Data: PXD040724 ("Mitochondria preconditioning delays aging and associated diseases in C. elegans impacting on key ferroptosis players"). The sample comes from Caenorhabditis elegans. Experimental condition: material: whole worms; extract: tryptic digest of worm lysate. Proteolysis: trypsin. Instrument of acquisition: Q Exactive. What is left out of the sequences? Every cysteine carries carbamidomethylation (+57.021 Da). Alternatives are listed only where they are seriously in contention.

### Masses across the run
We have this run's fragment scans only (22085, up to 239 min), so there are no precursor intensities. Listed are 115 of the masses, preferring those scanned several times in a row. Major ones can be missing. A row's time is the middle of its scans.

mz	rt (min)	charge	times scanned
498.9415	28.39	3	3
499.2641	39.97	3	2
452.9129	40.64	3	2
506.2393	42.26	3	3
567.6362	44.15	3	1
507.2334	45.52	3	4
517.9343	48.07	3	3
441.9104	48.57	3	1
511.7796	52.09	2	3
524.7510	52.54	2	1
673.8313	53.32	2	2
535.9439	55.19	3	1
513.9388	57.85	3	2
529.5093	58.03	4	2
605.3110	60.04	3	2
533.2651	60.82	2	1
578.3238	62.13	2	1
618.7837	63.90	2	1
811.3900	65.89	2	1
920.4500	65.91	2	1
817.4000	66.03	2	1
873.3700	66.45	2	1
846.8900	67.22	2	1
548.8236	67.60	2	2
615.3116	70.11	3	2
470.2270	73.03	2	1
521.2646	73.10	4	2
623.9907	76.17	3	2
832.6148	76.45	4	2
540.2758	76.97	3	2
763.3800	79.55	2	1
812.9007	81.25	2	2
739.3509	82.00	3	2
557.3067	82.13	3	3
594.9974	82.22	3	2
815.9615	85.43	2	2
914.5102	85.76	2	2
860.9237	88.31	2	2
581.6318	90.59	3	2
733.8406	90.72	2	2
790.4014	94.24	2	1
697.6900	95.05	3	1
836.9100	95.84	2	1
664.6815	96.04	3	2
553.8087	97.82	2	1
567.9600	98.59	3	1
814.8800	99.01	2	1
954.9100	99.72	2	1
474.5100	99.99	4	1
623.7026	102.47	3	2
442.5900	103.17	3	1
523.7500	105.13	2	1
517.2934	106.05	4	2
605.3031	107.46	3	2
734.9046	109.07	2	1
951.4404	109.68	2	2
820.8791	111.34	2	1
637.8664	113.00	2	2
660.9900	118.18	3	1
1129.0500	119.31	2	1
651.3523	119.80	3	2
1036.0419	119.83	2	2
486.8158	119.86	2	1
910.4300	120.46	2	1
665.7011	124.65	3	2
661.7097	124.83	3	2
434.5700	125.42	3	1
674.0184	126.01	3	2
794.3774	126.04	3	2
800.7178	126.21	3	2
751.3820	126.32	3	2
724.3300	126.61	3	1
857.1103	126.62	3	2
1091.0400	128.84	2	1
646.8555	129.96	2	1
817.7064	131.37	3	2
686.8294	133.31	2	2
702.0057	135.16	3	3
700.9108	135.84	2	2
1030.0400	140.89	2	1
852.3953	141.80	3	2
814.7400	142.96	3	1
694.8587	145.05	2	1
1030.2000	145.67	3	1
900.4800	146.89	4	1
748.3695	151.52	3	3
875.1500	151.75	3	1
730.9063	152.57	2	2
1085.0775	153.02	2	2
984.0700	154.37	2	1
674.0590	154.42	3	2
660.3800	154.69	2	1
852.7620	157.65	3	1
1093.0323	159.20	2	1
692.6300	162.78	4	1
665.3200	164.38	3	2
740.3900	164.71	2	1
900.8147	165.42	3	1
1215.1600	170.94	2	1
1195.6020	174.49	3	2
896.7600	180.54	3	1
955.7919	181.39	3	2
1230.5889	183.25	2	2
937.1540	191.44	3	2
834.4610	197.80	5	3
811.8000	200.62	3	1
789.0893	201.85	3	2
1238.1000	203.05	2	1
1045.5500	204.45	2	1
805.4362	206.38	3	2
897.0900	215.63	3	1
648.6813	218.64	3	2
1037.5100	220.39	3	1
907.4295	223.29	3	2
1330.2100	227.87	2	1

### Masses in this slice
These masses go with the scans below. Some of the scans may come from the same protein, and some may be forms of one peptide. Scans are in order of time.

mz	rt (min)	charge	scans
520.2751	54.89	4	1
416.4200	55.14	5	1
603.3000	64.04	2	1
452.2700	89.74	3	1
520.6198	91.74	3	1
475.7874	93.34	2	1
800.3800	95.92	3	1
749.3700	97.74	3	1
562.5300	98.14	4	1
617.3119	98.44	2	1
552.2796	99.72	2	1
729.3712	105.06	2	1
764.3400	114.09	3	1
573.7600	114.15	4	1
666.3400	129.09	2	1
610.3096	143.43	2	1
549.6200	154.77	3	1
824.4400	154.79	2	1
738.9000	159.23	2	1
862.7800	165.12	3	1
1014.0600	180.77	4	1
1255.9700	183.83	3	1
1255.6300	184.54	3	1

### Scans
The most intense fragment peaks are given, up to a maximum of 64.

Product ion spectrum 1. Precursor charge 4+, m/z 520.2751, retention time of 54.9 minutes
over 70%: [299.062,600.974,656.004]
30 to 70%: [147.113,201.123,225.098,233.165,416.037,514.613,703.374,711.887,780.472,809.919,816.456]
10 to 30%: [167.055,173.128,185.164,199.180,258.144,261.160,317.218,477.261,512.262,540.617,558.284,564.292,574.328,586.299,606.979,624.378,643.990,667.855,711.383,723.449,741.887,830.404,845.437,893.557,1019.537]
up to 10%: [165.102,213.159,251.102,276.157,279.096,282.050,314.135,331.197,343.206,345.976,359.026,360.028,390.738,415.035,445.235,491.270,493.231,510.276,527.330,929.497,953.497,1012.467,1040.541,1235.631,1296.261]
Candidate: LFQAHDVNLSHIESRPSK (near certain)
What each peak is:
147.113,y1
233.165,a2
261.160,b2
331.197,y3
477.261,y8²⁺
512.262,y9-NH3²⁺
574.328,y5
703.374,y6
809.919,y14²⁺
816.456,y7
845.437,y15²⁺
1040.541,y9

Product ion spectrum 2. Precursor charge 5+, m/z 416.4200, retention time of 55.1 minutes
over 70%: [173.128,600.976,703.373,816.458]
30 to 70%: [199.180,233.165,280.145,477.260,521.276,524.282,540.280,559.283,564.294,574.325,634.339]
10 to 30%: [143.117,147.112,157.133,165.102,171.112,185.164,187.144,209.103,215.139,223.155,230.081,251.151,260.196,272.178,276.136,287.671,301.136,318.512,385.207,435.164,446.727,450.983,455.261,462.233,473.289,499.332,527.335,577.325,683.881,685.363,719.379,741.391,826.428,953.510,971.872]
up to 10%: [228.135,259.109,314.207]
The same neutral mass as scan 1, in a different charge state and at about the same time. Recurring here: scan 1's y1, y5, y6, y7 and y8²⁺.
Candidate: LFQAHDVNLSHIESRPSK (near certain)
What each peak is:
147.112,y1
233.165,a2
287.671,y5²⁺
318.512,y8³⁺
477.260,y8²⁺
540.280,y14³⁺
574.325,y5
577.325,y10²⁺
634.339,y11²⁺
683.881,y12²⁺
685.363,y6-H2O
703.373,y6
741.391,y13²⁺
816.458,y7
953.510,y8

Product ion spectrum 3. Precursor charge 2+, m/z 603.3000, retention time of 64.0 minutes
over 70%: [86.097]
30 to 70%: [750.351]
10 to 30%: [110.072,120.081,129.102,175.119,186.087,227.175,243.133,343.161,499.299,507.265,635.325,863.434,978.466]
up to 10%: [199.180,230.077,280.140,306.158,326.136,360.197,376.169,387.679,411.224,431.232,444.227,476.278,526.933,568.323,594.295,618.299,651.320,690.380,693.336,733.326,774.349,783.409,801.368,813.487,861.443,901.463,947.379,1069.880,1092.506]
Candidate: INDIDQFANR (near certain)
What each peak is:
86.097,imm L/I
120.081,imm F
175.119,y1
186.087,internal AN
230.077,internal ND
326.136,b3-NH3
343.161,b3
360.197,y3
507.265,y4
594.295,prec-H2O²⁺
618.299,y5-NH3
635.325,y5
733.326,y6-NH3
750.351,y6
863.434,y7
978.466,y8
1092.506,y9

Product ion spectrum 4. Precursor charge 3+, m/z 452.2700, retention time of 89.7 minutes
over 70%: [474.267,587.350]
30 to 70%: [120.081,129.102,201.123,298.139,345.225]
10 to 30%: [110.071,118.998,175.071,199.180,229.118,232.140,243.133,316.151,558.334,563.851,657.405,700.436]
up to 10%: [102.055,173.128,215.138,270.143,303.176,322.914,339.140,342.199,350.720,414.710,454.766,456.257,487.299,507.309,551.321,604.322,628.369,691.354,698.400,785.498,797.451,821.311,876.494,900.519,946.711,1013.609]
Candidate: VEILDKVAALQR (very likely)
What each peak is:
102.055,imm E
201.123,a2
229.118,b2
303.176,y2
342.199,b3
487.299,y4
507.309,y9²⁺
558.334,y5
563.851,y10²⁺
628.369,y11²⁺
657.405,y6
698.400,b6
785.498,y7
900.519,y8
1013.609,y9

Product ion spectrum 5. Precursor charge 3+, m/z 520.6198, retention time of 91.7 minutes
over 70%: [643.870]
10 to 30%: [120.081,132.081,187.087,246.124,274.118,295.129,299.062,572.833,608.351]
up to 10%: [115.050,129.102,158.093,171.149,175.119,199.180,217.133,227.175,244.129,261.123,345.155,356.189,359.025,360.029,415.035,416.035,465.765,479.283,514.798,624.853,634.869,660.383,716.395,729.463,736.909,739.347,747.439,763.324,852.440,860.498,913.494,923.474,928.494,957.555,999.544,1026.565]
Candidate: SWAATINRPFQIR (near certain)
What each peak is:
120.081,imm F
158.093,y1-NH3
175.119,y1
244.129,internal AAT
246.124,a2
274.118,b2
345.155,b3
465.765,y7²⁺
572.833,y9²⁺
608.351,y10²⁺
634.869,y11-H2O²⁺
643.870,y11²⁺
660.383,y5
736.909,y12²⁺
913.494,y7-NH3

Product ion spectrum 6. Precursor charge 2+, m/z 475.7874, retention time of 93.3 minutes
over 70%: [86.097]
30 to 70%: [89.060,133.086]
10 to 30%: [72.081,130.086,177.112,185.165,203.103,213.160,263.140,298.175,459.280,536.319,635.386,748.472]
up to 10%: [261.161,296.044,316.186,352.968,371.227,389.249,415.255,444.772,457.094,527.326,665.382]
Candidate: TTIVFTLR (near certain)
What each peak is:
72.081,imm V
86.097,imm L/I
185.165,internal IV-CO
203.103,b2
213.160,internal IV
298.175,b3-H2O
316.186,b3
389.249,y3
415.255,b4
536.319,y4
635.386,y5
748.472,y6

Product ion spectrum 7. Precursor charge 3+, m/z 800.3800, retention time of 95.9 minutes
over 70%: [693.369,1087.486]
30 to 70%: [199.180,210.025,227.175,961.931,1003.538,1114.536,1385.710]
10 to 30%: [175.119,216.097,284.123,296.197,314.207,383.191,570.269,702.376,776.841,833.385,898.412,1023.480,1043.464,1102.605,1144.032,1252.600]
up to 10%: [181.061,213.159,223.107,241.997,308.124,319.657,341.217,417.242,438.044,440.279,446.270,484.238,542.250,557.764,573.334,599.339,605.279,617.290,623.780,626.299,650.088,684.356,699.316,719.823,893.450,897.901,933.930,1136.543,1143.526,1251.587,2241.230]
Candidate: ILSYGAELDADHPGFKDMTYR (near certain)
What each peak is:
175.119,y1
199.180,a2
227.175,b2
296.197,b3-H2O
308.124,internal SYG
314.207,b3
557.764,y9²⁺
570.269,y4
617.290,y10-H2O²⁺
626.299,y10²⁺
776.841,y13²⁺
833.385,y14²⁺
897.901,y15²⁺
961.931,y17²⁺
1043.464,y18²⁺
1114.536,y9
1143.526,y20²⁺
1144.032,y20²⁺ iso1
1251.587,y10

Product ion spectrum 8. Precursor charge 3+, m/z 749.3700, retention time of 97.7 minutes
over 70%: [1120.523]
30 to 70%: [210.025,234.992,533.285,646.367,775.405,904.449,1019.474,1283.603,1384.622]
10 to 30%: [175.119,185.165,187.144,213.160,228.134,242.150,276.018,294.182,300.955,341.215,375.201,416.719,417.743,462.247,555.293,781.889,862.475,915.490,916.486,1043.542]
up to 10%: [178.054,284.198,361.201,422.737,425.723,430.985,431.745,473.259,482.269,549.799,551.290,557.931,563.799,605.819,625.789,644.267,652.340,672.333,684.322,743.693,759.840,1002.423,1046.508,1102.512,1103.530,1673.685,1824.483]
Candidate: HGDKIPTITYTDEEIATWR (near certain)
What each peak is:
175.119,y1
361.201,y2
375.201,b7²⁺
422.737,b8-H2O²⁺
431.745,b8²⁺
462.247,y3
473.259,b9-H2O²⁺
482.269,b9²⁺
533.285,y4
551.290,b5
555.293,b10-NH3²⁺
563.799,b10²⁺
605.819,b11-NH3²⁺
646.367,y5
684.322,y11-NH3²⁺
743.693,prec-NH3³⁺
775.405,y6
862.475,b8
904.449,y7
1019.474,y8
1046.508,y18-NH3²⁺
1102.512,y9-H2O
1120.523,y9
1283.603,y10
1384.622,y11

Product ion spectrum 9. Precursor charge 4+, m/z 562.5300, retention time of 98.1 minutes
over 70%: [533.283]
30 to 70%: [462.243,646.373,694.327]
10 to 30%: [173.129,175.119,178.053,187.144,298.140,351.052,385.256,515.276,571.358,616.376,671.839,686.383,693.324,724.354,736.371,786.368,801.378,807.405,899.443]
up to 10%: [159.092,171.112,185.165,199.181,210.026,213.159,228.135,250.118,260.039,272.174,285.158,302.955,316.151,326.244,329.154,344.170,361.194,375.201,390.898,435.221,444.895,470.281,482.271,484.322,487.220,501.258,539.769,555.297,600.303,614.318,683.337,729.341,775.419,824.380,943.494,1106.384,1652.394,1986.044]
Candidate: HGDKIPTITYTDEEIATWR with an M+1 precursor (near certain)
What each peak is:
159.092,imm W
175.119,y1
344.170,y2-NH3
361.194,y2
375.201,b7²⁺
462.243,y3
482.271,b9²⁺
515.276,y4-H2O
533.283,y4
614.318,b11²⁺
646.373,y5
671.839,b12²⁺
736.371,b13²⁺
775.419,y6

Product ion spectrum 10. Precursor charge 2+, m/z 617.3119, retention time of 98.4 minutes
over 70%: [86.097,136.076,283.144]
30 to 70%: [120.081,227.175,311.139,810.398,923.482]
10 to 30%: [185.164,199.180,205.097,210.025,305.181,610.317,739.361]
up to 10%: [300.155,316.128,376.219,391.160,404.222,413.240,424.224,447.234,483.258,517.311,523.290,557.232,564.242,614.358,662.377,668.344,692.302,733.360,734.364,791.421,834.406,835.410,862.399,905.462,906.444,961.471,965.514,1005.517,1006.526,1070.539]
Candidate: YFLAESFASAK (near certain)
What each peak is:
86.097,imm L/I
120.081,imm F
136.076,imm Y
283.144,a2
305.181,y3
311.139,b2
376.219,y4
424.224,b3
523.290,y5
610.317,y6
739.361,y7
810.398,y8
923.482,y9

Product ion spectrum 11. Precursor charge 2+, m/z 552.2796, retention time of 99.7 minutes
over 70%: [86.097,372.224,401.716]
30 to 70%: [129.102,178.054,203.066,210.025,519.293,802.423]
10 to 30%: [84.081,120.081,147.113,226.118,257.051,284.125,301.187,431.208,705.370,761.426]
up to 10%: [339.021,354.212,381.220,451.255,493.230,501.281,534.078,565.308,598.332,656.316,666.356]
Candidate: DSVPWFPQK (near certain)
What each peak is:
84.081,imm K-NH3
120.081,imm F
129.102,y1-H2O
147.113,y1
203.066,b2
226.118,internal PQ
284.125,b3-H2O
354.212,y3-H2O
372.224,y3
401.716,y6²⁺
431.208,internal PWF
501.281,y4-H2O
519.293,y4
656.316,internal PWFPQ
705.370,y5
802.423,y6

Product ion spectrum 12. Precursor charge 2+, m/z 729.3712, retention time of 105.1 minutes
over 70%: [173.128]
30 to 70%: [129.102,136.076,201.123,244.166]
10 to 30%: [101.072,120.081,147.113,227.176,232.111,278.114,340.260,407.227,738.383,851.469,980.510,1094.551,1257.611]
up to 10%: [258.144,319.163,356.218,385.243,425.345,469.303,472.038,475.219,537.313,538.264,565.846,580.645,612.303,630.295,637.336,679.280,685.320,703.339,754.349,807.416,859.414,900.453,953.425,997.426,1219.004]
Candidate: TVYNELTVMYPK (near certain)
What each peak is:
129.102,y1-H2O
136.076,imm Y
147.113,y1
173.128,a2
201.123,b2
244.166,y2
278.114,internal YN
407.227,y3
538.264,y4
637.336,y5
738.383,y6
851.469,y7
980.510,y8
1094.551,y9
1257.611,y10

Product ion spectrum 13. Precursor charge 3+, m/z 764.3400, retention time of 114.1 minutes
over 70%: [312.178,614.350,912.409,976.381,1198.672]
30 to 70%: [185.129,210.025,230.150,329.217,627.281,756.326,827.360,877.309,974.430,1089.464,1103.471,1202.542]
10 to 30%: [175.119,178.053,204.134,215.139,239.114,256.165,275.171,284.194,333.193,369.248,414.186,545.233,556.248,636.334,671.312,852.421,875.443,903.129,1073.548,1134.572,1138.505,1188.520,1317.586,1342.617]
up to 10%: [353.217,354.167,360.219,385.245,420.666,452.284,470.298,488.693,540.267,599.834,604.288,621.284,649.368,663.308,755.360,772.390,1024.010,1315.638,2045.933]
Candidate: THEGCYEVLVEFAEAEDHR (near certain)
What each peak is:
175.119,y1
239.114,b2
312.178,y2
414.186,y7²⁺
488.693,b8²⁺
545.233,b9²⁺
556.248,y4
627.281,y5
756.326,y6
827.360,y7
877.309,b7
974.430,y8
976.381,b8
1089.464,b9
1103.471,y9
1188.520,b10
1202.542,y10
1315.638,y11
1317.586,b11

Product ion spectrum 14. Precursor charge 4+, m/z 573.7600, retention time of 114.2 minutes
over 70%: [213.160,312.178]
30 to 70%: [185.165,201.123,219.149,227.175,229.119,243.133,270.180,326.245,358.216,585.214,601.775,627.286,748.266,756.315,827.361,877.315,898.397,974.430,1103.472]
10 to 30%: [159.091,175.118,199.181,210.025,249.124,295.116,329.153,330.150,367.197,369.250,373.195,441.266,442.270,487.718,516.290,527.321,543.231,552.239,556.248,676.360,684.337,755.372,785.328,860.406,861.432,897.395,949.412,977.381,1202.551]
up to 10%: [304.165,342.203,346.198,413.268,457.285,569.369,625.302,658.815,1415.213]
Candidate: THEGCYEVLVEFAEAEDHR with an M+1 precursor (near certain)
What each peak is:
175.118,y1
312.178,y2
342.203,internal EVL
487.718,y8²⁺
543.231,y9-H2O²⁺
552.239,y9²⁺
556.248,y4
585.214,b5
601.775,y10²⁺
627.286,y5
748.266,b6
756.315,y6
827.361,y7
877.315,b7
974.430,y8
1103.472,y9
1202.551,y10

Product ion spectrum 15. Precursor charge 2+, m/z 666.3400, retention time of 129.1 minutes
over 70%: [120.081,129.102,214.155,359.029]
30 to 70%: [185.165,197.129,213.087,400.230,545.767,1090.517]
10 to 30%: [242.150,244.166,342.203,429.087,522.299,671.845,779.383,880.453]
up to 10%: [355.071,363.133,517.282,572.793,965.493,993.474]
Candidate: QLPDVFDCLPK (near certain)
What each peak is:
120.081,imm F
129.102,y1-H2O
214.155,a2
242.150,b2
244.166,y2
517.282,y4
545.767,y9²⁺
779.383,y6
993.474,y8

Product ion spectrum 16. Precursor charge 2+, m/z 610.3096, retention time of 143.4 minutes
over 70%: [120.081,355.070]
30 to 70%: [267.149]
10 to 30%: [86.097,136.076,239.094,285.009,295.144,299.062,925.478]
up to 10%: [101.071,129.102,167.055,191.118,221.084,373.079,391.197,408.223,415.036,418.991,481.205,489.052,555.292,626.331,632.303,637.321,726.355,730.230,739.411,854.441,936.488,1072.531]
Candidate: FFADIAFNFK (near certain)
What each peak is:
86.097,imm L/I
120.081,imm F
129.102,y1-H2O
267.149,a2
295.144,b2
391.197,y3-NH3
408.223,y3
481.205,b4
555.292,y4
626.331,y5
739.411,y6
854.441,y7
925.478,y8
1072.531,y9

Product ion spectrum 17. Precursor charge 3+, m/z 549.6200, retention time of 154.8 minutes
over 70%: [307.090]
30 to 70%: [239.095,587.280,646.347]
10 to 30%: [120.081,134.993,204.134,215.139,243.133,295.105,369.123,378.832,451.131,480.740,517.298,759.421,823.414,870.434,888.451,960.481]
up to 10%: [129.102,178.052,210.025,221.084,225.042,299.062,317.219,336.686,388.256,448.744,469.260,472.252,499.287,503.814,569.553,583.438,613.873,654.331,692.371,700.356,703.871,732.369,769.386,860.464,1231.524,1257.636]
Candidate: DIRSDISTLEEALGK (very likely)
What each peak is:
129.102,y1-H2O
204.134,y2
317.219,y3
388.256,y4
472.252,b4
499.287,y5-H2O
517.298,y5
587.280,b5
646.347,y6
700.356,b6
759.421,y7
769.386,b7-H2O
860.464,y8
870.434,b8-H2O
888.451,b8

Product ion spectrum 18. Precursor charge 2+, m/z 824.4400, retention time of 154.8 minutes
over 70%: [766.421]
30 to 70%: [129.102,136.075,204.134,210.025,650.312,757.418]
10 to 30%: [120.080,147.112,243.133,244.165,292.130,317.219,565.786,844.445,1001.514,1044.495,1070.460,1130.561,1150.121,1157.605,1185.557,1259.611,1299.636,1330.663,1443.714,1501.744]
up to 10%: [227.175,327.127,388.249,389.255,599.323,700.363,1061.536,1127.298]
Candidate: DIRSDISTLEEALGK with an M+1 precursor (near certain)
What each peak is:
129.102,y1-H2O
147.112,y1
204.134,y2
243.133,internal LE
317.219,y3
388.249,y4
565.786,b10²⁺
700.363,b6
757.418,y14-H2O²⁺
766.421,y14²⁺
1001.514,b9
1130.561,b10
1157.605,y11-H2O
1259.611,b11
1330.663,b12
1443.714,b13

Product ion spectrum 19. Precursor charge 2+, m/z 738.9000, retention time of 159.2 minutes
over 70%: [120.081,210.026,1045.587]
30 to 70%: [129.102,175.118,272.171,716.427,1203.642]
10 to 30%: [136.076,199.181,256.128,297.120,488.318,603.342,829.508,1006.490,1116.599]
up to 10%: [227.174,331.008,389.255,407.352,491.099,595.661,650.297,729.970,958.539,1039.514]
Candidate: SSVSASELLDSLLR (near certain)
What each peak is:
175.118,y1
256.128,b3-H2O
488.318,y4
603.342,y5
716.427,y6
829.508,y7
958.539,y8
1045.587,y9
1116.599,y10
1203.642,y11

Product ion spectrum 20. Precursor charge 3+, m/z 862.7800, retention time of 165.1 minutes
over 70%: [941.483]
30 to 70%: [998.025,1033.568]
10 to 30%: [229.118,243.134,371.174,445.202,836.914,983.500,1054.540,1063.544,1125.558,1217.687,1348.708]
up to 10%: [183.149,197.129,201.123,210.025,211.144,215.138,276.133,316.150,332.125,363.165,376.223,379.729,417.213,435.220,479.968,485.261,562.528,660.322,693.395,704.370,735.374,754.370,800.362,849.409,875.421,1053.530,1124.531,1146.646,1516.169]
Candidate: LDSFQLPLCYMALPKDELYIR with an M+1 precursor (very likely)
What each peak is:
183.149,internal LP-CO
201.123,a2
211.144,internal LP
215.138,internal EL-CO
229.118,b2
243.134,internal EL
276.133,internal FQ
316.150,b3
363.165,internal SFQ
371.174,internal PLC
693.395,y5
941.483,y15²⁺
998.025,y16²⁺
1033.568,y8
1146.646,y9
1217.687,y10

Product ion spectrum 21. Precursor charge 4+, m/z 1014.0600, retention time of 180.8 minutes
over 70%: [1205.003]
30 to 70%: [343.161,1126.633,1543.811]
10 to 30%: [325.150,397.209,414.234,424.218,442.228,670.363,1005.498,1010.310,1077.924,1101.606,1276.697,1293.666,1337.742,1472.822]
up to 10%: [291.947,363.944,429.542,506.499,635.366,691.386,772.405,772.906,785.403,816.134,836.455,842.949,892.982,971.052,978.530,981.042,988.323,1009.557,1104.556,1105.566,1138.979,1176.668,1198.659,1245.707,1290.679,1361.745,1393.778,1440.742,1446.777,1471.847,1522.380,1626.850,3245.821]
Candidate: QVDVPTLAGMVGVLANHVPTIGVLKPGVVSVTTNEGTVQR (very likely)
What each peak is:
325.150,b3-H2O
343.161,b3
414.234,a4
424.218,b4-H2O
442.228,b4
772.405,y15²⁺
772.906,y15²⁺ iso1
785.403,y7-H2O
836.455,y16²⁺
842.949,b17-H2O²⁺
892.982,y17²⁺
971.052,y19²⁺
1005.498,y9
1009.557,prec-H2O⁴⁺
1104.556,y10
1105.566,y10 iso1
1126.633,y22²⁺
1290.679,y12
1393.778,y27²⁺
1446.777,y14
1471.847,y29²⁺
1543.811,y15

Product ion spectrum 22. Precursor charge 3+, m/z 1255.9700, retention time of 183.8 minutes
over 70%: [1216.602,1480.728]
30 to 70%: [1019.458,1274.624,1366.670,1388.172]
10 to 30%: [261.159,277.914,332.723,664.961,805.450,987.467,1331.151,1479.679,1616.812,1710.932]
Candidate: LFVSSGTLSVNIDGSCQVLAEEVLKVEEIDESAAR with an M+1 precursor (toss-up) / LFVSSGTLSVN[Deamidated]IDGSCQVLAEEVLKVEEIDESAAR (long shot)
Deamidation and a 13C precursor both add about 1 Da.
What each peak is for the leading candidate:
261.159,b2
805.450,b8
1019.458,y9
1216.602,y22²⁺
1480.728,y27²⁺
1616.812,b30²⁺

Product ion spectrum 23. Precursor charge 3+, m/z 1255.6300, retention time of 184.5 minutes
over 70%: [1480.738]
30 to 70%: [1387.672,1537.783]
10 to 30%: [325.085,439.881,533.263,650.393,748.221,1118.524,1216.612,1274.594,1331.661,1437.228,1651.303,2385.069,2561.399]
Candidate: LFVSSGTLSVNIDGSCQVLAEEVLKVEEIDESAAR (toss-up)
What each peak is:
533.263,y5
1118.524,y10
1216.612,y22²⁺
1387.672,y25²⁺
1437.228,y26²⁺
1480.738,y27²⁺
1651.303,y31-NH3²⁺

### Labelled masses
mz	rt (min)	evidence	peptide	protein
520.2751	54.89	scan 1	LFQAHDVNLSHIESRPSK	pah-1
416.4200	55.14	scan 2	LFQAHDVNLSHIESRPSK	pah-1
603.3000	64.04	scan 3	INDIDQFANR	pah-1
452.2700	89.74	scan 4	VEILDKVAALQR	pah-1
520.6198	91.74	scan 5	SWAATINRPFQIR	pah-1
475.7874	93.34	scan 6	TTIVFTLR	pah-1
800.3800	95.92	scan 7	ILSYGAELDADHPGFKDMTYR	pah-1
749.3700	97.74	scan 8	HGDKIPTITYTDEEIATWR	pah-1
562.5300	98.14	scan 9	HGDKIPTITYTDEEIATWR with an M+1 precursor	pah-1
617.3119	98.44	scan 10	YFLAESFASAK	pah-1
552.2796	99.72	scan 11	DSVPWFPQK	pah-1
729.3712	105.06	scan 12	TVYNELTVMYPK	pah-1
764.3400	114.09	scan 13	THEGCYEVLVEFAEAEDHR	pah-1
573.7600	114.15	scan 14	THEGCYEVLVEFAEAEDHR with an M+1 precursor	pah-1
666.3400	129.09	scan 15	QLPDVFDCLPK	B3/B4 tRNA-binding domain-containing protein (Q9N3F2)
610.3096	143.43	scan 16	FFADIAFNFK	pah-1
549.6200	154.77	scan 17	DIRSDISTLEEALGK	pah-1
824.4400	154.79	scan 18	DIRSDISTLEEALGK with an M+1 precursor	pah-1
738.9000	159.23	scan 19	SSVSASELLDSLLR	B3/B4 tRNA-binding domain-containing protein (Q9N3F2)
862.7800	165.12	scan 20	LDSFQLPLCYMALPKDELYIR with an M+1 precursor	B3/B4 tRNA-binding domain-containing protein (Q9N3F2)
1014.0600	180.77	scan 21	QVDVPTLAGMVGVLANHVPTIGVLKPGVVSVTTNEGTVQR	F58F12.1
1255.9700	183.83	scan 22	LFVSSGTLSVNIDGSCQVLAEEVLKVEEIDESAAR with an M+1 precursor (uncertain)	F58F12.1, if the peptide is right
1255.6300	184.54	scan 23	LFVSSGTLSVNIDGSCQVLAEEVLKVEEIDESAAR (uncertain)	F58F12.1, if the peptide is right

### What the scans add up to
- Scans 1, 2, 3, 4, 5, 6, 7, 8, 9, 10, 11, 12, 13, 14, 16, 17 and 18: 13 peptides of Phenylalanine-4-hydroxylase (pah-1, P90925). These scans cover residues 30-37, 49-85, 116-155, 160-200, 386-396, 401-413, 421-432 and 436-450 of its 457 residues.
- Scans 15, 19 and 20: 3 peptides of B3/B4 tRNA-binding domain-containing protein (CELE_Y54E10A.6, Q9N3F2). These scans cover residues 82-92, 345-365 and 371-384 of its 507 residues.